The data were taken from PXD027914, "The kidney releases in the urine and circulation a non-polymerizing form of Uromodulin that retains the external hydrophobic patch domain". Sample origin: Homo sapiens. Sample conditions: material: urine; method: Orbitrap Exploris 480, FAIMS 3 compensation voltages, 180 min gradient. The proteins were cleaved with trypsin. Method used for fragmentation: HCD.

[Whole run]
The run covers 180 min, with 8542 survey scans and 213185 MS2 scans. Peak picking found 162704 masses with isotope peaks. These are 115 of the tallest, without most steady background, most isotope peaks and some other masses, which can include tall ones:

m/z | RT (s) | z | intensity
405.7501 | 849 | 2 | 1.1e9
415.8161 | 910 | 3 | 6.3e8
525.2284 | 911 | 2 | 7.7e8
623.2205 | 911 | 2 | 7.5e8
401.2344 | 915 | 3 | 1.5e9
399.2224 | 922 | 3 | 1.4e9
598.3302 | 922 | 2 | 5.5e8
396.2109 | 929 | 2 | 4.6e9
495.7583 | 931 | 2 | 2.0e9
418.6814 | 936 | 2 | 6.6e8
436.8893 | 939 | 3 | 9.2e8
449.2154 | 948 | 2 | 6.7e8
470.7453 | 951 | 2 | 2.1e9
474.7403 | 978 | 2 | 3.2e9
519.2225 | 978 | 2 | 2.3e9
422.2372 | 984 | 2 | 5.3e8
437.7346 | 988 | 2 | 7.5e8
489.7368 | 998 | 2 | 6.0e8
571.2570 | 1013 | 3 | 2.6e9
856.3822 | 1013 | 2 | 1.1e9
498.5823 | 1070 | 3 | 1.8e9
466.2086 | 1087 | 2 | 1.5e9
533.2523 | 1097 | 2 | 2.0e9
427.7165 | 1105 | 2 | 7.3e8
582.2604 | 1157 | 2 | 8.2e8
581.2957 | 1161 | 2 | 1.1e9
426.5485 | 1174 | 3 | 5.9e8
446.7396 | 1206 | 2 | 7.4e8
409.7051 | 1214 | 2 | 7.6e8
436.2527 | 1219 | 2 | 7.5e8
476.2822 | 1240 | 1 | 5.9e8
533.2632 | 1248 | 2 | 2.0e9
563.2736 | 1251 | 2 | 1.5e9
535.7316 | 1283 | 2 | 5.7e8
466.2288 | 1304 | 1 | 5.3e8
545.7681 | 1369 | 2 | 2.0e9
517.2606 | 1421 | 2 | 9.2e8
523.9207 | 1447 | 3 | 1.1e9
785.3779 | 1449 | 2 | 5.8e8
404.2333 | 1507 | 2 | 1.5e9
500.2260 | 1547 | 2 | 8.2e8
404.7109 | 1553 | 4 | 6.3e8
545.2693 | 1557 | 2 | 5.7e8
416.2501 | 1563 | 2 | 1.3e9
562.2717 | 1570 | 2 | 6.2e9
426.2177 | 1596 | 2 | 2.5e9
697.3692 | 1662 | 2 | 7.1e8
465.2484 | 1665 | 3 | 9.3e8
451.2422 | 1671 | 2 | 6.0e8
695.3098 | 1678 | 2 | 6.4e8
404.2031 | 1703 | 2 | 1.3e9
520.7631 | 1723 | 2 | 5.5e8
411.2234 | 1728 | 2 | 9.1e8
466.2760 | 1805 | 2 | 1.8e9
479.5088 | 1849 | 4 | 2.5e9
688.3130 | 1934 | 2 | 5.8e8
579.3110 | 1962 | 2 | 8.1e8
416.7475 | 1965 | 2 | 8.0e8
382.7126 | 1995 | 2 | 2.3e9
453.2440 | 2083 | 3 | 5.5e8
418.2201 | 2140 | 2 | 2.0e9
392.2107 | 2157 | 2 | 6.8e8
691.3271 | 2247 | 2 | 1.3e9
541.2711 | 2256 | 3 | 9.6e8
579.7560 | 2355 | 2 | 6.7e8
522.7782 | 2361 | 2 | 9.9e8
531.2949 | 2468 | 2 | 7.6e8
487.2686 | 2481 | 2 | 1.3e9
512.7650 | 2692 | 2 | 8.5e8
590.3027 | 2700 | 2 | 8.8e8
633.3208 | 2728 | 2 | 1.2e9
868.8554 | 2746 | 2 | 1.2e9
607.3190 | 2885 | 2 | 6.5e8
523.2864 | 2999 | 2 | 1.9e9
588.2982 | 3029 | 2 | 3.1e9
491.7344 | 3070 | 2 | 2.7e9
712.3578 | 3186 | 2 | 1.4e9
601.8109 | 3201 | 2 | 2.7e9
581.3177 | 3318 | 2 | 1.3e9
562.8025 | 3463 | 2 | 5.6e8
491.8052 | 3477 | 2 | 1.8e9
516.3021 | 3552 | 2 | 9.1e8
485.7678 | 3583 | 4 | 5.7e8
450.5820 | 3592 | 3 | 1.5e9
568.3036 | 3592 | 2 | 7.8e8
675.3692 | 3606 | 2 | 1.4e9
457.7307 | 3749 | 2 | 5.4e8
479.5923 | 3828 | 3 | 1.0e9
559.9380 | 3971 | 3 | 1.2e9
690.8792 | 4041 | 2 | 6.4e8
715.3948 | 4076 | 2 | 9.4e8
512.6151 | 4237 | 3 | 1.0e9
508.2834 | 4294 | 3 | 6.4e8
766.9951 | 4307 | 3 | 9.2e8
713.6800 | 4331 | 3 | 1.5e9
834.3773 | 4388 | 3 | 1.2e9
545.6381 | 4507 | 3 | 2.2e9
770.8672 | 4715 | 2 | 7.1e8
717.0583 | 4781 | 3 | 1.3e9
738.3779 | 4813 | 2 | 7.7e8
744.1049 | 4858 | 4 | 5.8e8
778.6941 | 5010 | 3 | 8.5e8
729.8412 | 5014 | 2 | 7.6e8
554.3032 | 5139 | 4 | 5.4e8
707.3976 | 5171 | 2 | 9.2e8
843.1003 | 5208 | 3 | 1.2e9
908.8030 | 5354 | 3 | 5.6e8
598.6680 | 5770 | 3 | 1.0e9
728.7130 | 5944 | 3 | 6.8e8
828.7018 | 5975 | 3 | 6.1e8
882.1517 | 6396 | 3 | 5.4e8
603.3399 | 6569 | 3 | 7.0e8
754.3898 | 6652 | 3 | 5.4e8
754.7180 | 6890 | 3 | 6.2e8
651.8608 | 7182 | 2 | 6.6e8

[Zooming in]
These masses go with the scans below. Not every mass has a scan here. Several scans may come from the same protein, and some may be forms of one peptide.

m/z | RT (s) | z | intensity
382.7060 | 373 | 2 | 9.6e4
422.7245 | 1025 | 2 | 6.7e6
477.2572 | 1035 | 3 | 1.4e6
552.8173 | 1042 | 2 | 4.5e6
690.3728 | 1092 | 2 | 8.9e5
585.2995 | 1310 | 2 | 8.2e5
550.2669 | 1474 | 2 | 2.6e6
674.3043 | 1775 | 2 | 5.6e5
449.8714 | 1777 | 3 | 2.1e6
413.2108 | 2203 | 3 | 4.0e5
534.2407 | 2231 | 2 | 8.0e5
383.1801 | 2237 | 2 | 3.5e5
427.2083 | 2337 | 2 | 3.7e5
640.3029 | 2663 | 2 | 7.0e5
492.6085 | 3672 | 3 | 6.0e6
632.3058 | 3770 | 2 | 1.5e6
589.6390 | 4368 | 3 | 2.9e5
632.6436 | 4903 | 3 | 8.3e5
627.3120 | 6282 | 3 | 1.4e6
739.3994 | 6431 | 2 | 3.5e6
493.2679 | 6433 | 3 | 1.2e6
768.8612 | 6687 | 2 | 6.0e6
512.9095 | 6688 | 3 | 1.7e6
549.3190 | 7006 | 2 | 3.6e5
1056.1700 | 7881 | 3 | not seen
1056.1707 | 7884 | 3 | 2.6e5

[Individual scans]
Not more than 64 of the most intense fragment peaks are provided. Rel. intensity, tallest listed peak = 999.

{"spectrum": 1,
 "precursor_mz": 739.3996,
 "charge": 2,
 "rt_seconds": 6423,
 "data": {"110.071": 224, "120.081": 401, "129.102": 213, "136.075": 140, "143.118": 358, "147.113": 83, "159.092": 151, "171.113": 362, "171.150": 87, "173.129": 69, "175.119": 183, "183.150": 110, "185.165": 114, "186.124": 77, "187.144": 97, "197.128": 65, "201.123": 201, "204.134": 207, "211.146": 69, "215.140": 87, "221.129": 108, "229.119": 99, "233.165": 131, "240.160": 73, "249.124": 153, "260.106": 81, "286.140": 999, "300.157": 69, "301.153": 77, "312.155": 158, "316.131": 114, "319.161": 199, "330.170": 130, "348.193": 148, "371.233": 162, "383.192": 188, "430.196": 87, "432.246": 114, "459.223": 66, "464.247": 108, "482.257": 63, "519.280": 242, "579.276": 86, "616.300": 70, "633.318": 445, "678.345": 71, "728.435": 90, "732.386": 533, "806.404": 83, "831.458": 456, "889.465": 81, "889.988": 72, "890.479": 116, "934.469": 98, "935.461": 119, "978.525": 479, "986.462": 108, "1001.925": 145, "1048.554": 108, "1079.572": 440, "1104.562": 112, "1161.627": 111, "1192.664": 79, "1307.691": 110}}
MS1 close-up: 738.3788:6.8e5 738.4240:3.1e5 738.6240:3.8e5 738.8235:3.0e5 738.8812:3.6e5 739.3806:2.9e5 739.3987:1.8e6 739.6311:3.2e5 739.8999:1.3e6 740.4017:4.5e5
Best hit: VAN[Deamidated]LTFVVNSLDGK (0.99)
Protein: Fibroleukin (FGL2, Q14314)
Peak annotations:
120.081 → imm(F)
129.102 → y1-H2O+
143.118 → a2+
147.113 → y1+
171.113 → b2+
173.129 → internal-SL-CO
186.124 → y2-H2O+
187.144 → internal-LT-CO
197.128 → internal-LT-H2O
201.123 → internal-SL
204.134 → y2+
215.140 → internal-LT
221.129 → internal-TF-CO
229.119 → internal-N[Deamidated]L
249.124 → internal-TF
286.140 → b3+
300.157 → internal-AN[Deamidated]L
301.153 → y3-H2O+
319.161 → y3+
348.193 → internal-TFV
430.196 → internal-NSLD
432.246 → y4+
482.257 → b5-H2O+
519.280 → y5+
616.300 → y6-NH3+
633.318 → y6+
732.386 → y7+
831.458 → y8+
978.525 → y9+
1079.572 → y10+
1192.664 → y11+
1307.691 → y12+

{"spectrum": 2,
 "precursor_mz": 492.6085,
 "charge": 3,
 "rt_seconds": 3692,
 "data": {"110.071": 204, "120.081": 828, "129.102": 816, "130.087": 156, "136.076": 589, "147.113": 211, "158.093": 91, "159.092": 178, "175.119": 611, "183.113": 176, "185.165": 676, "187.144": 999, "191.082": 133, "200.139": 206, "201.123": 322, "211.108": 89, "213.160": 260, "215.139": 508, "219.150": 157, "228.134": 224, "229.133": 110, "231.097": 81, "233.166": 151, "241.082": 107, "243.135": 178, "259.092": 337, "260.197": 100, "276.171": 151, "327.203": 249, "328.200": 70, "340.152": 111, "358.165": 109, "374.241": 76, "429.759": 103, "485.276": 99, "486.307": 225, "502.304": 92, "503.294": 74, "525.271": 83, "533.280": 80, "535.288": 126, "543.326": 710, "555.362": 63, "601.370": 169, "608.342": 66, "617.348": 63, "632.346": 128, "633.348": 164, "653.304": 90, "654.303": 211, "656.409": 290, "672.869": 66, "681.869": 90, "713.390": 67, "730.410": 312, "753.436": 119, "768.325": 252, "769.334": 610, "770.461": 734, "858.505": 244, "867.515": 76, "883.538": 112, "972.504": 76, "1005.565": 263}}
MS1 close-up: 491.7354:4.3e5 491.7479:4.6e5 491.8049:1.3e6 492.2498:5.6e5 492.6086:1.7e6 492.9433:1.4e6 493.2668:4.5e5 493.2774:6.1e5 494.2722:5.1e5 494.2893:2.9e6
Best hit: IEEVFKEVQNLK (0.99)
Protein: Fibroleukin (FGL2, Q14314)
Peak annotations:
120.081 → imm(F)
129.102 → y1-H2O+
130.087 → y1-NH3+
147.113 → y1+
215.139 → a2+
243.135 → b2+
260.197 → y2+
340.152 → internal-EEV-H2O
358.165 → internal-EEV
374.241 → y3+
429.759 → y7++
485.276 → y4-NH3+
502.304 → y4+
503.294 → y8++
601.370 → y5+
608.342 → y10-H2O++
617.348 → y10++
672.869 → y11-H2O++
681.869 → y11++
713.390 → y6-NH3+
730.410 → y6+
858.505 → y7+
1005.565 → y8+
Probably co-isolated: VLNLGPITR/2 at m/z 491.81, with y1+ 175.119, b2+ 213.160, b3+ 327.203, y4+ 486.307, y5+ 543.326, y6+ 656.409, y8+ 883.538

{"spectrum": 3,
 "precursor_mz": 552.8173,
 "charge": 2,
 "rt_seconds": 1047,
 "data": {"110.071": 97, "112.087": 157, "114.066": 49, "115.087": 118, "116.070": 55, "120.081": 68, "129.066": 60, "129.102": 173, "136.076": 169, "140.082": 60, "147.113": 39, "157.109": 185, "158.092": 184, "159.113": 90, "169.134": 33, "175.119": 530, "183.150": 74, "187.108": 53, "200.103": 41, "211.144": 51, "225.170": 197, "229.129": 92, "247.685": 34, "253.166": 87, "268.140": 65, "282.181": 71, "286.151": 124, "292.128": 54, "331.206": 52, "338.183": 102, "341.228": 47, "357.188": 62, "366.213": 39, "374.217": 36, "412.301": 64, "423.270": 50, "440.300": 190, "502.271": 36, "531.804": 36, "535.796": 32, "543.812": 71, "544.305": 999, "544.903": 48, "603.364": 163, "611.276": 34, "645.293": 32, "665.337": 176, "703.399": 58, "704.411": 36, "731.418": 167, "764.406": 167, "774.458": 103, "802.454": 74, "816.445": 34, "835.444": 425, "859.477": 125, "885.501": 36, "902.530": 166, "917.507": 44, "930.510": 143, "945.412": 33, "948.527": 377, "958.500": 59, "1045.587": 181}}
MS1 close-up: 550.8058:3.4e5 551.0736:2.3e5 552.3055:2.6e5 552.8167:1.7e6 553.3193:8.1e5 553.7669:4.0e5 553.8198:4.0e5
Best hit: RLAVYQAGAR (0.99)
Protein: Apolipoprotein E (APOE, P02649)
Peak annotations:
112.087 → imm(R-NH3)
129.066 → internal-AG
136.076 → imm(Y)
157.109 → y1-H2O+
158.092 → y1-NH3+
175.119 → y1+
200.103 → internal-QA
229.129 → y2-NH3+
253.166 → b2-NH3+
286.151 → y3-NH3+
292.128 → internal-YQ
341.228 → b3+
357.188 → y4-NH3+
366.213 → b6++
374.217 → y4+
412.301 → a4+
423.270 → b4-NH3+
440.300 → b4+
502.271 → y5+
543.812 → precursor-H2O++
544.305 → precursor-NH3++
603.364 → b5+
665.337 → y6+
731.418 → b6+
764.406 → y7+
774.458 → a7+
802.454 → b7+
835.444 → y8+
859.477 → b8+
930.510 → b9+
948.527 → y9+

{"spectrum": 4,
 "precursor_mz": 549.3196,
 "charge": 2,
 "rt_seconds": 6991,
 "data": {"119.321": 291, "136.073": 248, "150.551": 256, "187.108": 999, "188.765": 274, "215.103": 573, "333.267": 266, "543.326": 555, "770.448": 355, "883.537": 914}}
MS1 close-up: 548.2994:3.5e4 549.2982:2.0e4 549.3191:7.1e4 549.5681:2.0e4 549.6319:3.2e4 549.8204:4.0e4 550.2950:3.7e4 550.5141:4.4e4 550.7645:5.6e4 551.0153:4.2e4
Best hit: unassigned

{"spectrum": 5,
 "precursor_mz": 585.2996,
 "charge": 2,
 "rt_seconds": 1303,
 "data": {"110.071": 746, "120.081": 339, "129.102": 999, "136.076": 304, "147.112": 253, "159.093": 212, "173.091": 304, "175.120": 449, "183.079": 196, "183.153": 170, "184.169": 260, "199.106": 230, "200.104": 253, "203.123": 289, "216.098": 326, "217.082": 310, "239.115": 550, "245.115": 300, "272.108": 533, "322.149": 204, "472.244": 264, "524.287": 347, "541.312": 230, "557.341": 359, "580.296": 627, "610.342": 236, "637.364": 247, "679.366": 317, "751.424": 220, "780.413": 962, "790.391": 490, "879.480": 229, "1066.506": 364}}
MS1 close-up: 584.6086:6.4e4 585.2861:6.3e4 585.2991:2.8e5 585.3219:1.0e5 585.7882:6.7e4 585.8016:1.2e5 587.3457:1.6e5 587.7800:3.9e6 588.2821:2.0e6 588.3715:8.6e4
Best hit: no reliable match

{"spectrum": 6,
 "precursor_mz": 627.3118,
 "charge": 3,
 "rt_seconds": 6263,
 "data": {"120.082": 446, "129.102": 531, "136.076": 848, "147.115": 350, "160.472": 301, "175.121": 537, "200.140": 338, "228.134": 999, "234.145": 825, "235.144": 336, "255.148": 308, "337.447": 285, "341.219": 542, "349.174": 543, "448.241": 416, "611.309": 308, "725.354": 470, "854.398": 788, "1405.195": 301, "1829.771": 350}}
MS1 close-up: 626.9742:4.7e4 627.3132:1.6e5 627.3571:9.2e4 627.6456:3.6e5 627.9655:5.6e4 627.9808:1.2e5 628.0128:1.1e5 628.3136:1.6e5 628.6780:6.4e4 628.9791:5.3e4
Best hit: LNLVNMNNIENYVDSK (0.99)
Protein: Fibroleukin (FGL2, Q14314)
Peak annotations:
129.102 → y1-H2O+
136.076 → imm(Y)
147.115 → y1+
200.140 → a2+
228.134 → b2+
234.145 → y2+
341.219 → b3+
349.174 → y3+
448.241 → y4+
611.309 → y5+
725.354 → y6+
854.398 → y7+

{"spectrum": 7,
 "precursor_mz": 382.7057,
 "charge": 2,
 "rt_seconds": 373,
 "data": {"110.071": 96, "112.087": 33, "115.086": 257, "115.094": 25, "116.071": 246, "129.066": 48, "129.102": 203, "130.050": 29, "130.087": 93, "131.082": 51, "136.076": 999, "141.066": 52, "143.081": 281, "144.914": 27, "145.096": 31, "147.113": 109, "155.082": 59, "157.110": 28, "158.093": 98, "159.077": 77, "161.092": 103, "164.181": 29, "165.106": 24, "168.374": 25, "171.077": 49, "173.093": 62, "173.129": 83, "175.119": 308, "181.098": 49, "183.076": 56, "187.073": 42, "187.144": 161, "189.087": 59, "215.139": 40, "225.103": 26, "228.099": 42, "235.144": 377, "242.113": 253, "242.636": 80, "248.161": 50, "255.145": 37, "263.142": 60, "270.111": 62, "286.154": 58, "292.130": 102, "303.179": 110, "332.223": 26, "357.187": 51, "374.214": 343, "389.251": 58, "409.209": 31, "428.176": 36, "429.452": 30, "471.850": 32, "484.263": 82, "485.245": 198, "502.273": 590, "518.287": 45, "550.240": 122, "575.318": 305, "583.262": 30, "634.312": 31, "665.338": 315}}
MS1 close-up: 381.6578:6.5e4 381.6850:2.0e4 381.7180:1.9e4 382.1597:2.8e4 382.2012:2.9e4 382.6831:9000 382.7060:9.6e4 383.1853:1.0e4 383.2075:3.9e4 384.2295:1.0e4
Relative to scan 3, this peptide measures about 340.22 Da lighter. Recurring here: that scan's y1+, y4+, y5+ and y6+. Moved by the same mass: scan 3's b5+ to 263.142 (b2+ here).
Best hit: VYQAGAR (0.99)
Protein: Apolipoprotein E (APOE, P02649)
Peak annotations:
112.087 → imm(R-NH3)
129.066 → internal-AG
136.076 → imm(Y)
157.110 → y1-H2O+
158.093 → y1-NH3+
175.119 → y1+
235.144 → a2+
263.142 → b2+
286.154 → y3-NH3+
292.130 → internal-YQ
303.179 → y3+
357.187 → y4-NH3+
374.214 → y4+
485.245 → y5-NH3+
502.273 → y5+
665.338 → y6+

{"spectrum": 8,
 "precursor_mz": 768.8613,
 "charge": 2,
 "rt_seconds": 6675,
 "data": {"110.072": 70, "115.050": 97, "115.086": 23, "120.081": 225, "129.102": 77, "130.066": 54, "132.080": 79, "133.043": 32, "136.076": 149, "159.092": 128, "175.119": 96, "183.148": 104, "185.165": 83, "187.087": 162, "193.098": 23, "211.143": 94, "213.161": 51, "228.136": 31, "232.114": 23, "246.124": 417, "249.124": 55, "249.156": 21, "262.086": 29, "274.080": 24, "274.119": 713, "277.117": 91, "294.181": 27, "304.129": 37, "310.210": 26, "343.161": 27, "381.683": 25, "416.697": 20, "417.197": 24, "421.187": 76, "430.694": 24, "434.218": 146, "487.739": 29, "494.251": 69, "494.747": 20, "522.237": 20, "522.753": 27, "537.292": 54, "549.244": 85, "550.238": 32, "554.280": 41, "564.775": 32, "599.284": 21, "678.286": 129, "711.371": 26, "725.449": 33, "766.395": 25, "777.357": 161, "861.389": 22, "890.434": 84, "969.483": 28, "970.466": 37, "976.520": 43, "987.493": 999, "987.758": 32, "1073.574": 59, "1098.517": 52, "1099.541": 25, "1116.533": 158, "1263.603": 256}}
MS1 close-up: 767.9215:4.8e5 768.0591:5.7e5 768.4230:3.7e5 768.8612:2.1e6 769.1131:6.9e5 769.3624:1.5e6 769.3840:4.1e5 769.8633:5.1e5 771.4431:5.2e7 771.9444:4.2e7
Best hit: SWFEPLVEDMQR (0.99)
Protein: Apolipoprotein E (APOE, P02649)
Peak annotations:
120.081 → imm(F)
159.092 → imm(W)
175.119 → y1+
183.148 → internal-PL-CO
185.165 → internal-LV-CO
211.143 → internal-PL
213.161 → internal-LV
246.124 → a2+
249.124 → internal-FE-CO
274.119 → b2+
277.117 → internal-FE
310.210 → internal-PLV
421.187 → b3+
434.218 → y3+
494.251 → y8++
549.244 → y4+
554.280 → internal-PLVED
678.286 → y5+
777.357 → y6+
890.434 → y7+
969.483 → y8-H2O+
970.466 → b8-H2O+
987.493 → y8+
1098.517 → y9-H2O+
1116.533 → y9+
1263.603 → y10+

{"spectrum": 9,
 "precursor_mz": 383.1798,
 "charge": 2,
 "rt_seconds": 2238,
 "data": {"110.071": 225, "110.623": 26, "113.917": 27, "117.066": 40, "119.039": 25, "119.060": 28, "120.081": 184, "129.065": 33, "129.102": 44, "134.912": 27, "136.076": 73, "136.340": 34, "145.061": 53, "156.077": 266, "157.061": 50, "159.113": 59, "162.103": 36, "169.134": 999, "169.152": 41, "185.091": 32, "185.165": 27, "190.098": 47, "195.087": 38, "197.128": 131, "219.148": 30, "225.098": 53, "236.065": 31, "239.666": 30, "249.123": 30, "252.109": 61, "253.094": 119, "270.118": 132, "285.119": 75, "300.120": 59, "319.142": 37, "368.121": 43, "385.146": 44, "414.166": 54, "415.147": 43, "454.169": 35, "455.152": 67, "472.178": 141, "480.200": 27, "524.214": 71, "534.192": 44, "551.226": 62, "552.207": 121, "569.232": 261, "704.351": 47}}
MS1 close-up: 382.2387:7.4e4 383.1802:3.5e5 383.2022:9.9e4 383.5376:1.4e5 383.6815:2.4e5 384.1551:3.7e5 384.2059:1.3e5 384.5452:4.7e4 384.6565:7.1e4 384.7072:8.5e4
Best hit: PVPSDNH (0.99)
Protein: Apolipoprotein E (APOE, P02649)
Peak annotations:
110.071 → imm(H)
156.077 → y1+
169.134 → a2+
185.091 → internal-PS
197.128 → b2+
252.109 → y2-H2O+
253.094 → y2-NH3+
270.118 → y2+
285.119 → y5++
300.120 → internal-PSD
368.121 → y3-NH3+
385.146 → y3+
454.169 → y4-H2O+
455.152 → y4-NH3+
472.178 → y4+
551.226 → y5-H2O+
552.207 → y5-NH3+
569.232 → y5+

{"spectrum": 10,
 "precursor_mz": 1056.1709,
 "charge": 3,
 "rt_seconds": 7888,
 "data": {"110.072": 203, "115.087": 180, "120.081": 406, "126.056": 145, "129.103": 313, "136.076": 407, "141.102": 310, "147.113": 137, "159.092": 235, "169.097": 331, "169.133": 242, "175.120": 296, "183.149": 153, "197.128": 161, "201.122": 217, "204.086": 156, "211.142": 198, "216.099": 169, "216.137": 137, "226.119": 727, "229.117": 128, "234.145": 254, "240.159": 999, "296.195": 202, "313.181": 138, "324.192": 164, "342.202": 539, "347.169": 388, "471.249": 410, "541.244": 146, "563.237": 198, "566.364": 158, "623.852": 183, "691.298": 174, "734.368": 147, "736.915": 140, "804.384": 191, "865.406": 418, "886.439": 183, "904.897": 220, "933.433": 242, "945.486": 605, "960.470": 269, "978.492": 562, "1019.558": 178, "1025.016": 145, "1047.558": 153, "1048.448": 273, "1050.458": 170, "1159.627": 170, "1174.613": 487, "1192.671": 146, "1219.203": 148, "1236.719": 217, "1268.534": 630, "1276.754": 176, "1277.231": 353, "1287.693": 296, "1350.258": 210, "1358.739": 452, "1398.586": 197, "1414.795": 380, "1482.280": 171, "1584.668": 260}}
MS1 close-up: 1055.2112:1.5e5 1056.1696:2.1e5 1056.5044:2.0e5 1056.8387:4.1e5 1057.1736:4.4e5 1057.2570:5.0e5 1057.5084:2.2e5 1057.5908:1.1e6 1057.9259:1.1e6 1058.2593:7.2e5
Best hit: ELDALGHELPVLAPQWEGYDELQTDGN[Deamidated]R (0.85)
Protein: BH3-interacting domain death agonist (BID, P55957)
Peak annotations:
110.072 → imm(H)
136.076 → imm(Y)
159.092 → imm(W)
175.120 → y1+
347.169 → y3+
541.244 → internal-PQWE
563.237 → y5+
691.298 → y6+
804.384 → y7+
865.406 → b8+
904.897 → y15++
933.433 → y8+
960.470 → b9-H2O+
978.492 → b9+
1048.448 → y9+
1174.613 → b11+
1268.534 → y11+
1287.693 → b12+
1358.739 → b13+

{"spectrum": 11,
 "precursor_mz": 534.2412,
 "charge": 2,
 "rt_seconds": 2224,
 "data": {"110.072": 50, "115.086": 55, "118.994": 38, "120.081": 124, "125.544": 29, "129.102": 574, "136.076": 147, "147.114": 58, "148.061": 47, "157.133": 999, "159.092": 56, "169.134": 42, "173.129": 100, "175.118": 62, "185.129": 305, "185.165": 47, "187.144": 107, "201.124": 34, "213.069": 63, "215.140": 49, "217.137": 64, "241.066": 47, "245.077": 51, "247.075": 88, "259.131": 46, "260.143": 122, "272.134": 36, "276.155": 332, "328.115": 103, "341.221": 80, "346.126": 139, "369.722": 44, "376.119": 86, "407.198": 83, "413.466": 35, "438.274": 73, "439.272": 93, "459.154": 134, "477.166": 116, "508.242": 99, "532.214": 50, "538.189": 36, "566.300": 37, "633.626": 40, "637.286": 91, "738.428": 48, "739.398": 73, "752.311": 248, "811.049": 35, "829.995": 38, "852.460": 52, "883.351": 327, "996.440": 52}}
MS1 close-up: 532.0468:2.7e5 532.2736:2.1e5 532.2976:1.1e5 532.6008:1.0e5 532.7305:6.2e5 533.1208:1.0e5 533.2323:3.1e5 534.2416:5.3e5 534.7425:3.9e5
Best hit: ALMDETMKE (0.99)
Protein: Apolipoprotein E (APOE, P02649)
Peak annotations:
148.061 → y1+
157.133 → a2+
185.129 → b2+
245.077 → internal-DE
247.075 → internal-MD
259.131 → y2-NH3+
260.143 → internal-MK
276.155 → y2+
328.115 → internal-DET-H2O
346.126 → internal-DET
376.119 → internal-MDE
407.198 → y3+
477.166 → internal-MDET
508.242 → y4+
637.286 → y5+
752.311 → y6+
883.351 → y7+
996.440 → y8+

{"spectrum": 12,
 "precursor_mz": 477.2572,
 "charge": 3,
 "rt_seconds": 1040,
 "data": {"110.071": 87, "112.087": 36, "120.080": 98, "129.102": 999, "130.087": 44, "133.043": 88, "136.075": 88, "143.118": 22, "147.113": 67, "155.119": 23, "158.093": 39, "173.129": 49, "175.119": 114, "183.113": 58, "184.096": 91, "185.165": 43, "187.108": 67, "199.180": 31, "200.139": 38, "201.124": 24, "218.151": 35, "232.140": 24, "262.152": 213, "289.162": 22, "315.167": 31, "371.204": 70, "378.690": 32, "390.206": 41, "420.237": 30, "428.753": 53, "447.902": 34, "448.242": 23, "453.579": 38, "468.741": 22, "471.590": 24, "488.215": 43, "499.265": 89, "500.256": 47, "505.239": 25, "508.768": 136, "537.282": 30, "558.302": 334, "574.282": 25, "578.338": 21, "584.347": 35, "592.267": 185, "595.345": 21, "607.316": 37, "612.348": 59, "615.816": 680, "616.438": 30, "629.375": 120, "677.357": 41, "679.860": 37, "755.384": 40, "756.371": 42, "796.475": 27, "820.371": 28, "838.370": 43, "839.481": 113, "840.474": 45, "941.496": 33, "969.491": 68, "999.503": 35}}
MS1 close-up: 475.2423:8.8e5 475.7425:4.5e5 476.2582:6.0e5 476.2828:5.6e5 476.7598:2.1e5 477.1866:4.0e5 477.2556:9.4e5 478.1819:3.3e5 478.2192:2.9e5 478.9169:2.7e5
Best hit: AKDVC[Carbamidomethyl]PVRLESR (0.99)
Protein: Fibroleukin (FGL2, Q14314)
Peak annotations:
112.087 → imm(R-NH3)
133.043 → imm(C(cam))
158.093 → y1-NH3+
175.119 → y1+
183.113 → b2-NH3+
200.139 → b2+
262.152 → y2+
315.167 → b3+
420.237 → y7-NH3++
428.753 → y7++
453.579 → y11+++
500.256 → y8-NH3++
508.768 → y8++
558.302 → y9++
615.816 → y10++
679.860 → y11++
839.481 → y7-NH3+
999.503 → y8-NH3+

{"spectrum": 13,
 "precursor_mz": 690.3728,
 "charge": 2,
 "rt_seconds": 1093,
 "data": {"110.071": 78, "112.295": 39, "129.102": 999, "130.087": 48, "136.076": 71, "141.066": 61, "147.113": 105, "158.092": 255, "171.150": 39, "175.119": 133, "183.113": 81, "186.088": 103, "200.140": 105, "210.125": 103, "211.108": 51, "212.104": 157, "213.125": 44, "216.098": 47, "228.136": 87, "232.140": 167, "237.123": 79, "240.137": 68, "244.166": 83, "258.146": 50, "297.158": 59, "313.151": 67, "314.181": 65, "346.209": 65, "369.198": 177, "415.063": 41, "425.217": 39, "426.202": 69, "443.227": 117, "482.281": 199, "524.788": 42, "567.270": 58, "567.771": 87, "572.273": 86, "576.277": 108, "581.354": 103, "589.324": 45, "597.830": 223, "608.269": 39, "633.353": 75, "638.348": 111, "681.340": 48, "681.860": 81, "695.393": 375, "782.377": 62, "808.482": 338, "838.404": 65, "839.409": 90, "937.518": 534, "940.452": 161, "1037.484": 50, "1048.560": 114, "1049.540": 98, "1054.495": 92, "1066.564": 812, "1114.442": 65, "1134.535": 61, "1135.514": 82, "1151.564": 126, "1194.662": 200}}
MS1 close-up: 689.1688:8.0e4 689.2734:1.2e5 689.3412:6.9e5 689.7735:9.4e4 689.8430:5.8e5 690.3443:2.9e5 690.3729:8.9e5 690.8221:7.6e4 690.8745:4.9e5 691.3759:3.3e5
Best hit: NAKEEINVLHGR (0.99)
Protein: Fibroleukin (FGL2, Q14314)
Peak annotations:
110.071 → imm(H)
158.092 → a2+
175.119 → y1+
186.088 → b2+
200.140 → internal-AK
228.136 → internal-IN
232.140 → y2+
240.137 → internal-KE-H2O
258.146 → internal-KE
297.158 → b3-NH3+
314.181 → b3+
369.198 → y3+
425.217 → b4-H2O+
426.202 → b4-NH3+
443.227 → b4+
482.281 → y4+
524.788 → y9-H2O++
572.273 → b5+
581.354 → y5+
589.324 → y10-NH3++
597.830 → y10++
633.353 → y11++
681.860 → precursor-NH3++
695.393 → y6+
782.377 → b7-NH3+
808.482 → y7+
937.518 → y8+
1048.560 → y9-H2O+
1049.540 → y9-NH3+
1066.564 → y9+
1194.662 → y10+

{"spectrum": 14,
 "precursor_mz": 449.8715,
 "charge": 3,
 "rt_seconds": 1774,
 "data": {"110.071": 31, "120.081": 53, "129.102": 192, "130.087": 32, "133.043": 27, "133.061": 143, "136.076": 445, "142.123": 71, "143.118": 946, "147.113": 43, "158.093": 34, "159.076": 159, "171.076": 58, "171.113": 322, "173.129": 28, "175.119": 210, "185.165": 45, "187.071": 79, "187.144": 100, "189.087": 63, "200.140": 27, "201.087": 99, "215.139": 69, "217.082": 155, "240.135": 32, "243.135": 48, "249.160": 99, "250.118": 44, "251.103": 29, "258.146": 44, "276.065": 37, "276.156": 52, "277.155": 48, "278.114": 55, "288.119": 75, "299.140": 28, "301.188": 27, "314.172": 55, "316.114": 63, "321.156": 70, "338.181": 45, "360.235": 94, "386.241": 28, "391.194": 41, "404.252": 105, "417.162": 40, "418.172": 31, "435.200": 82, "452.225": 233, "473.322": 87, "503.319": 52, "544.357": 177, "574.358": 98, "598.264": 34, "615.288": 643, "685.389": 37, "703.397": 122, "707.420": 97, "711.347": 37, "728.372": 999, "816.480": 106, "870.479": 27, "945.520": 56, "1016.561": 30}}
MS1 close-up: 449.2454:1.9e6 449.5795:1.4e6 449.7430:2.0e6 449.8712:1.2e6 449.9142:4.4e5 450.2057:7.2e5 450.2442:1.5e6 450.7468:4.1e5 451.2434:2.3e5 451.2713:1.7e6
Best hit: DC[Carbamidomethyl]SDYYAIGKR (0.99)
Protein: Fibroleukin (FGL2, Q14314)
Peak annotations:
133.043 → imm(C(cam))
136.076 → imm(Y)
158.093 → y1-NH3+
175.119 → y1+
276.065 → b2+
360.235 → y3+
473.322 → y4+
544.357 → y5+
707.420 → y6+
870.479 → y7+
Probably co-isolated: ITDAELEAVKEK/3 at m/z 449.25, with y1+ 147.113, b2+ 215.139, y2+ 276.156, y3+ 404.252, y4+ 503.319, y5+ 574.358, y6+ 703.397, y7+ 816.480, y8+ 945.520, y9+ 1016.561

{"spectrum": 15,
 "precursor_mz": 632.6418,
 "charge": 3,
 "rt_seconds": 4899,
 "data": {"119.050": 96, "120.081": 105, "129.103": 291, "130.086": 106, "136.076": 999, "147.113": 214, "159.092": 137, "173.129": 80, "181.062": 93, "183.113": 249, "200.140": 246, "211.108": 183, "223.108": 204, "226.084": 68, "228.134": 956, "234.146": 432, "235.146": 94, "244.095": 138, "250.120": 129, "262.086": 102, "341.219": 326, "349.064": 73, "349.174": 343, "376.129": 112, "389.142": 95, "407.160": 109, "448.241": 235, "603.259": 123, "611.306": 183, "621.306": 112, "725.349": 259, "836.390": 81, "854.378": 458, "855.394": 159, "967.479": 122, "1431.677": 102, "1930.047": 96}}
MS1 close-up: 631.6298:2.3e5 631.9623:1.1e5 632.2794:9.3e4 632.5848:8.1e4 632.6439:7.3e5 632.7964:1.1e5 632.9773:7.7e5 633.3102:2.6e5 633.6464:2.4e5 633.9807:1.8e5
Against scan 6, this peptide measures about 15.99 Da heavier. Shared peaks include that scan's b2+, b3+, y1+, y2+, y3+, y4+, y5+ and y6+.
Best hit: LNLVNM[Oxidation]NNIENYVDSK (0.99)
Protein: Fibroleukin (FGL2, Q14314)
Peak annotations:
129.103 → y1-H2O+
130.086 → y1-NH3+
136.076 → imm(Y)
147.113 → y1+
200.140 → a2+
211.108 → b2-NH3+
226.084 → internal-EN-H2O
228.134 → b2+
234.146 → y2+
244.095 → internal-EN
262.086 → internal-NM[Oxidation]
341.219 → b3+
349.174 → y3+
376.129 → internal-NM[Oxidation]N
407.160 → internal-ENY
448.241 → y4+
611.306 → y5+
725.349 → y6+
836.390 → y7-H2O+
967.479 → y8+
1431.677 → b12-NH3+

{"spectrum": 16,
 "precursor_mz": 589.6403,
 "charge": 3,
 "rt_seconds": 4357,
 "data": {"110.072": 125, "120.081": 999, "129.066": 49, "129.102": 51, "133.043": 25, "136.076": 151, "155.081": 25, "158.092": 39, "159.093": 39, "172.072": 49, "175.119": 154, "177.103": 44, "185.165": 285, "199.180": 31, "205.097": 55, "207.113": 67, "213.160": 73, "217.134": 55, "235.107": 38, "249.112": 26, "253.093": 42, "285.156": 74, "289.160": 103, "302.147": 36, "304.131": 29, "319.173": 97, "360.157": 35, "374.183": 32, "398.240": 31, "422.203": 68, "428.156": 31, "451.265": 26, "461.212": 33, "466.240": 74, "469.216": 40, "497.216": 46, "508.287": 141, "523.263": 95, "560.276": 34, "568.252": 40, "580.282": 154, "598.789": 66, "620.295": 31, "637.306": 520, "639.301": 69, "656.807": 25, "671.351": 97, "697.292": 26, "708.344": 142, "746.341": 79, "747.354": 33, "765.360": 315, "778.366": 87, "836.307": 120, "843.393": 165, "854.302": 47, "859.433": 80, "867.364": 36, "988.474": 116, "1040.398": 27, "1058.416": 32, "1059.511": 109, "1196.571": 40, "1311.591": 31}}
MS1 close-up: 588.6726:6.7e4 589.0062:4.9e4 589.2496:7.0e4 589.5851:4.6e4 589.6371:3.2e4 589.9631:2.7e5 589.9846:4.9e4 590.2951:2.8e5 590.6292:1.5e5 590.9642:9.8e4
Best hit: NGLLLPSTGAPGEVGDNR (0.90)
Protein: Fibroleukin (FGL2, Q14314)
Peak annotations:
158.092 → y1-NH3+
172.072 → b2+
175.119 → y1+
285.156 → b3+
289.160 → y2+
398.240 → b4+
422.203 → y8++
461.212 → y4+
560.276 → y5+
620.295 → y13-NH3++
746.341 → y7+
843.393 → y8+
Probably co-isolated: LVPFDHAESTYGLYR/3 at m/z 589.96, with b2+ 213.160, y3+ 451.265, y4+ 508.287, y5+ 671.351, y7+ 859.433, y8+ 988.474, y9+ 1059.511, y10+ 1196.571, y11+ 1311.591

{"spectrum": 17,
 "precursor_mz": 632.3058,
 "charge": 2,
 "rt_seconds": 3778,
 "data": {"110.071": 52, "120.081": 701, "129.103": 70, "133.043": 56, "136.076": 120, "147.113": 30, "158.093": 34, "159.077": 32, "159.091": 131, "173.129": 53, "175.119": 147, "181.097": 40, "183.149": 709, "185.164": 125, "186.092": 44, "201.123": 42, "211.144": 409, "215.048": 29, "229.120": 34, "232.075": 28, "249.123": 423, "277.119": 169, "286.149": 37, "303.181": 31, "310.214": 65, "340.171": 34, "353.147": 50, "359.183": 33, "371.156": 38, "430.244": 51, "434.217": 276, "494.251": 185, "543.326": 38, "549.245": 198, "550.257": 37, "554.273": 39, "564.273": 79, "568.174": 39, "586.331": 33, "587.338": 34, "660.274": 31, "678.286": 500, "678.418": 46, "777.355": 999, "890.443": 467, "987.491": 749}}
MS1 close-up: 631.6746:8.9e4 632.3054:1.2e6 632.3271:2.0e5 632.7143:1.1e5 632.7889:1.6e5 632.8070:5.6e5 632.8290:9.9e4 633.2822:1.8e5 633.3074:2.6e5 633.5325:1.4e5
Relative to scan 8, this peptide measures about 273.11 Da lighter. Recurring here: that scan's y1+, y3+, y4+, y5+, y6+, y7+, y8+ and y8++.
Best hit: FEPLVEDMQR (0.99)
Protein: Apolipoprotein E (APOE, P02649)
Peak annotations:
120.081 → imm(F)
158.093 → y1-NH3+
175.119 → y1+
183.149 → internal-PL-CO
201.123 → internal-VE-CO
211.144 → internal-PL
229.120 → internal-VE
249.123 → a2+
277.119 → b2+
286.149 → y2-NH3+
303.181 → y2+
310.214 → internal-PLV
434.217 → y3+
494.251 → y8++
549.245 → y4+
550.257 → y9-NH3++
586.331 → b5+
660.274 → y5-H2O+
678.286 → y5+
777.355 → y6+
890.443 → y7+
987.491 → y8+

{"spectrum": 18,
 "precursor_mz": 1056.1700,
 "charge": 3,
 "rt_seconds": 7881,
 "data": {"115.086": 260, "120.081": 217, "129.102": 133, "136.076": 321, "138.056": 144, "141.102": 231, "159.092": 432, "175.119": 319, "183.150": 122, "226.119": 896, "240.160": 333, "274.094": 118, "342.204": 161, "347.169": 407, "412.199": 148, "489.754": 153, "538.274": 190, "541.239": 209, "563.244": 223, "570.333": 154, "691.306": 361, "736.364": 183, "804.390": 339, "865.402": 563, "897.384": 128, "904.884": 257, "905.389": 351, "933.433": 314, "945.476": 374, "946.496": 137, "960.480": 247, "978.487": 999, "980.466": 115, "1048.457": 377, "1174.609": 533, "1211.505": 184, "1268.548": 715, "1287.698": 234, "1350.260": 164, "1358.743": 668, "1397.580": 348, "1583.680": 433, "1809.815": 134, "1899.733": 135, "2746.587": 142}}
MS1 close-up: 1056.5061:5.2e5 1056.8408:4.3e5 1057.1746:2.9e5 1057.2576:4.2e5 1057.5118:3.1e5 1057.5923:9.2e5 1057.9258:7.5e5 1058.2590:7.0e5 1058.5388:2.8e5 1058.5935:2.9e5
Same precursor as scan 10 and at about the same time. Shared peaks include scan 10's y3+, y5+, y6+, y7+, y8+, y9+, y11+ and y15++.
Best hit: ELDALGHELPVLAPQWEGYDELQTDGN[Deamidated]R (0.95)
Protein: BH3-interacting domain death agonist (BID, P55957)
Peak annotations:
136.076 → imm(Y)
159.092 → imm(W)
175.119 → y1+
226.119 → internal-PQ
347.169 → y3+
412.199 → internal-PQW
489.754 → b9++
538.274 → b10++
541.239 → internal-PQWE
563.244 → y5+
691.306 → y6+
736.364 → b7+
804.390 → y7+
865.402 → b8+
904.884 → y15++
905.389 → y15++ M+1
933.433 → y8+
960.480 → b9-H2O+
978.487 → b9+
1048.457 → y9+
1174.609 → b11+
1211.505 → y10+
1268.548 → y11+
1287.698 → b12+
1358.743 → b13+
1397.580 → y12+
1583.680 → y13+

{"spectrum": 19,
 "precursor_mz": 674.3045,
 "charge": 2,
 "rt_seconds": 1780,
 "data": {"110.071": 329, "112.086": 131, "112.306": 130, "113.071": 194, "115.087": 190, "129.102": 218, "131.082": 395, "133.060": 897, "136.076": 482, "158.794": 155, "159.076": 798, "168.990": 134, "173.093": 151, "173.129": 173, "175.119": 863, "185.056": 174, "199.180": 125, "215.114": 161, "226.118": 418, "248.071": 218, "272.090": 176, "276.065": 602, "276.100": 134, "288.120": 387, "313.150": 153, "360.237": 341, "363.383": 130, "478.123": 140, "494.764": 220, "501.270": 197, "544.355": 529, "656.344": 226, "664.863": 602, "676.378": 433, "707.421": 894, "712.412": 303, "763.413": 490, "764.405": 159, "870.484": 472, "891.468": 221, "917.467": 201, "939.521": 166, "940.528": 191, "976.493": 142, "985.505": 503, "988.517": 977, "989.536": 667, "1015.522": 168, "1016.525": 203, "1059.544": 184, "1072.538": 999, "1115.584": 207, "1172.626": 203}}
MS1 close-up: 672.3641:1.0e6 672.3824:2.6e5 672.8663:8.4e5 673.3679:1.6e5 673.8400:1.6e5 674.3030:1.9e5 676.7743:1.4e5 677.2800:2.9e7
The same neutral mass as scan 14, at another charge and at about the same time. Recurring here: that scan's b2+, y1+, y3+, y5+, y6+ and y7+.
Best hit: DC[Carbamidomethyl]SDYYAIGKR (0.99)
Protein: Fibroleukin (FGL2, Q14314)
Peak annotations:
112.086 → imm(R-NH3)
136.076 → imm(Y)
175.119 → y1+
248.071 → a2+
276.065 → b2+
360.237 → y3+
478.123 → b4+
544.355 → y5+
707.421 → y6+
870.484 → y7+
985.505 → y8+
1072.538 → y9+

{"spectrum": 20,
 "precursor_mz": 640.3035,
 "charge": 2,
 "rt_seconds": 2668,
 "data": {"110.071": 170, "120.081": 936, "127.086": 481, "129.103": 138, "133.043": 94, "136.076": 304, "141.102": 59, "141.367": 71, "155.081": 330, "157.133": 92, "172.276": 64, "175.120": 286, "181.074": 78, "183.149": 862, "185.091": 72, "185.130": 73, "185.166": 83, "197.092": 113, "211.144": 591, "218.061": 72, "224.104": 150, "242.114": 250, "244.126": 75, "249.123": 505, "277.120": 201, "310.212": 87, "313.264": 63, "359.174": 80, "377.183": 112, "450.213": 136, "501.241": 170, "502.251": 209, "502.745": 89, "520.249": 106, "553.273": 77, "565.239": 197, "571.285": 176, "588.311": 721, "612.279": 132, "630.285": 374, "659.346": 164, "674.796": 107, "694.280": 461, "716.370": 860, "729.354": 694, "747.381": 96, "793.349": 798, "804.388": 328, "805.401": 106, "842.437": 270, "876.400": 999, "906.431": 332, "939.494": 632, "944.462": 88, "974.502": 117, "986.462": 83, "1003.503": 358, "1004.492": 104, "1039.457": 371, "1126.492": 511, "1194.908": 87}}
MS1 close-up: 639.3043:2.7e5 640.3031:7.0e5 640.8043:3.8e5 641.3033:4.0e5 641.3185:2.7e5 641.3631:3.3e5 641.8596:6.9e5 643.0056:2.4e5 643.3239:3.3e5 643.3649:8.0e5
Against scan 17, this peptide measures about 16.00 Da heavier. The peaks in common include that scan's b2+ and y1+. Shifted by that mass: scan 17's y3+ to 450.213, y4+ to 565.239, y5+ to 694.280, y6+ to 793.349, y7+ to 906.431.
Best hit: FEPLVEDM[Oxidation]QR (0.99)
Protein: Apolipoprotein E (APOE, P02649)
Peak annotations:
120.081 → imm(F)
175.120 → y1+
249.123 → a2+
277.120 → b2+
310.212 → internal-PLV
450.213 → y3+
501.241 → y4-CH4SO+
502.251 → y8++
565.239 → y4+
630.285 → y5-CH4SO+
694.280 → y5+
729.354 → y6-CH4SO+
793.349 → y6+
842.437 → y7-CH4SO+
906.431 → y7+
939.494 → y8-CH4SO+
986.462 → y8-NH3+
1003.503 → y8+

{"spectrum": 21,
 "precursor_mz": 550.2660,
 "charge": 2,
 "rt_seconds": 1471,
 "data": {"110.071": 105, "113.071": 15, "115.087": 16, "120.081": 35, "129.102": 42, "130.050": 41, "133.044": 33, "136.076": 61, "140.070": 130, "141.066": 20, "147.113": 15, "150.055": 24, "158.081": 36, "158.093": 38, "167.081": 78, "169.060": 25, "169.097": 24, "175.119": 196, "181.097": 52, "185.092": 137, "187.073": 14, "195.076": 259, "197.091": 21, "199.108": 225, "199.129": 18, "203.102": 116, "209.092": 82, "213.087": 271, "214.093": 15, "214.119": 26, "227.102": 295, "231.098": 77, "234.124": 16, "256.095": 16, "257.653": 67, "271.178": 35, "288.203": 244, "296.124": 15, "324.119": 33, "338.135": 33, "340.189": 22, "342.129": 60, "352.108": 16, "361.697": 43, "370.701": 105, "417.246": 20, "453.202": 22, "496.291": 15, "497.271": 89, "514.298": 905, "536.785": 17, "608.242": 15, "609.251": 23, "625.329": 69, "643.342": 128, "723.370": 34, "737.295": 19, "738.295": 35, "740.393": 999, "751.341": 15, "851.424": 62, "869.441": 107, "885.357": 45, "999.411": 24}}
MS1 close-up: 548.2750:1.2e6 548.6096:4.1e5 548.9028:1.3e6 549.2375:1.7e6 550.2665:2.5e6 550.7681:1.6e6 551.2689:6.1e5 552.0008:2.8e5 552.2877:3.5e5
Best hit: ETEPEPELR (0.99)
Protein: Apolipoprotein E (APOE, P02649)
Peak annotations:
158.093 → y1-NH3+
175.119 → y1+
199.108 → internal-EP-CO
203.102 → a2+
209.092 → internal-EP-H2O
213.087 → b2-H2O+
214.093 → b2-H2O+ M+1
227.102 → internal-EP
231.098 → b2+
257.653 → y4++
271.178 → y2-NH3+
288.203 → y2+
340.189 → internal-PEL
342.129 → b3-H2O+
361.697 → y6-H2O++
370.701 → y6++
417.246 → y3+
453.202 → internal-EPEP
496.291 → y4-H2O+
497.271 → y4-NH3+
514.298 → y4+
625.329 → y5-H2O+
643.342 → y5+
723.370 → y6-NH3+
740.393 → y6+
851.424 → y7-H2O+
869.441 → y7+

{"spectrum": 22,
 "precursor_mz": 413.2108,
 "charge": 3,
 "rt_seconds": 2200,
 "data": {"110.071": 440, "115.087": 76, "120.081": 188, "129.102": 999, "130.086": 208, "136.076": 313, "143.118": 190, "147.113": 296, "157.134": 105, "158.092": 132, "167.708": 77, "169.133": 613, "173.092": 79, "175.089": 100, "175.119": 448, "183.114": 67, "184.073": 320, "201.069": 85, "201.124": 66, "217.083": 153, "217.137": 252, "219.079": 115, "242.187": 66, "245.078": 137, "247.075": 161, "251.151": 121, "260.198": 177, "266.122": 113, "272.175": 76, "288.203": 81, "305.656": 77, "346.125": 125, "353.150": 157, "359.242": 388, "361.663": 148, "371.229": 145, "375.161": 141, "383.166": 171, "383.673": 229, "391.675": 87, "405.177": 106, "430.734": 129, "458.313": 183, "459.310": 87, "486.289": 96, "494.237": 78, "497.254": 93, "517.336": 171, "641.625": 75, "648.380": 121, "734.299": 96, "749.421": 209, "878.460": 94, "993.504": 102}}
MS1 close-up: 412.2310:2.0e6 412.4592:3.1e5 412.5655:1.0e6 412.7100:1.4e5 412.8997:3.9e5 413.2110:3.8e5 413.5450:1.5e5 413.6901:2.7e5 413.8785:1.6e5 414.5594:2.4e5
Best hit: LMDETMKELK (0.99)
Protein: Apolipoprotein E (APOE, P02649)
Peak annotations:
129.102 → y1-H2O+
130.086 → y1-NH3+
147.113 → y1+
217.137 → a2+
242.187 → y2-H2O+
260.198 → y2+
346.125 → internal-DET
371.229 → y3-H2O+
430.734 → y7-H2O++
497.254 → y8++
517.336 → y4+
648.380 → y5+
749.421 → y6+
878.460 → y7+
993.504 → y8+

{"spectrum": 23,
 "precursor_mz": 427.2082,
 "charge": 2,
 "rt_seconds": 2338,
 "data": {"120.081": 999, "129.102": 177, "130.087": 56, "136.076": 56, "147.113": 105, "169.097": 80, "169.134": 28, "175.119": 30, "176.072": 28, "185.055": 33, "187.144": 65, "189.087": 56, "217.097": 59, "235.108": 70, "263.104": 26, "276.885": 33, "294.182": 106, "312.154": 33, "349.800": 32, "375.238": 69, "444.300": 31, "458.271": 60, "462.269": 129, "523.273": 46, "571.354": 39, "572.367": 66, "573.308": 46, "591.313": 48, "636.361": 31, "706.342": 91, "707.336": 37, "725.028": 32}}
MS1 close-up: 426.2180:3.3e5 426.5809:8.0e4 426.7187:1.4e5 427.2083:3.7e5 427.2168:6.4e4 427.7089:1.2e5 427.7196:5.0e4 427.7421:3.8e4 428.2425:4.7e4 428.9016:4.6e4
Best hit: FDEPAFK (0.99)
Protein: Endoplasmic reticulum aminopeptidase 1 (ERAP1, Q9NZ08) (or a close relative)
Peak annotations:
120.081 → imm(F)
129.102 → y1-H2O+
130.087 → y1-NH3+
147.113 → y1+
169.097 → internal-PA
235.108 → a2+
263.104 → b2+
294.182 → y2+
462.269 → y4+
573.308 → y5-H2O+
591.313 → y5+
706.342 → y6+

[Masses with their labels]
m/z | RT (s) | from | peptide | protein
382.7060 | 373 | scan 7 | VYQAGAR | APOE
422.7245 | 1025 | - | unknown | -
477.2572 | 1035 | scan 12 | AKDVC[Carbamidomethyl]PVRLESR | FGL2
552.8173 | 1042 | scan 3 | RLAVYQAGAR | APOE
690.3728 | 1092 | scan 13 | NAKEEINVLHGR | FGL2
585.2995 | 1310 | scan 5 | unknown | -
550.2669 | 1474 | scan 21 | ETEPEPELR | APOE
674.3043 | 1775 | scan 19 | DC[Carbamidomethyl]SDYYAIGKR | FGL2
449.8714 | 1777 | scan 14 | DC[Carbamidomethyl]SDYYAIGKR | FGL2
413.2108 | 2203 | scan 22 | LMDETMKELK | APOE
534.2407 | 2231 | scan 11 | ALMDETMKE | APOE
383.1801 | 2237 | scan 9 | PVPSDNH | APOE
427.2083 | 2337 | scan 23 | FDEPAFK | ERAP1 (or a close relative)
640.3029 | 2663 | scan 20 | FEPLVEDM[Oxidation]QR | APOE
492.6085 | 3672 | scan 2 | IEEVFKEVQNLK | FGL2
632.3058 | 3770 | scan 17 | FEPLVEDMQR | APOE
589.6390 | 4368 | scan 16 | NGLLLPSTGAPGEVGDNR | FGL2
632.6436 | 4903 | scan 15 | LNLVNM[Oxidation]NNIENYVDSK | FGL2
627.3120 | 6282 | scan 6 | LNLVNMNNIENYVDSK | FGL2
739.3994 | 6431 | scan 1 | VAN[Deamidated]LTFVVNSLDGK | FGL2
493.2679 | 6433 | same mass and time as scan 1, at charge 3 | VAN[Deamidated]LTFVVNSLDGK | FGL2
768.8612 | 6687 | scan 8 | SWFEPLVEDMQR | APOE
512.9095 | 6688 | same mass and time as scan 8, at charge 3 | SWFEPLVEDMQR | APOE
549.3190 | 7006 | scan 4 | unknown | -
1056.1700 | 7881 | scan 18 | ELDALGHELPVLAPQWEGYDELQTDGN[Deamidated]R | BID
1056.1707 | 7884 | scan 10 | ELDALGHELPVLAPQWEGYDELQTDGN[Deamidated]R | BID

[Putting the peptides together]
- Scans 1, 2, 6, 12, 13, 14, 15, 16 and 19: 7 peptides of Fibroleukin (FGL2, Q14314). These scans cover residues 35-46, 75-86, 112-129, 146-157, 161-190 and 212-222 of its 439 residues.
- Scans 3, 7, 8, 9, 11, 17, 20, 21 and 22: 8 peptides of Apolipoprotein E (APOE, P02649). These scans cover residues 25-33, 80-90, 176-185, 281-292 and 311-317 of its 317 residues.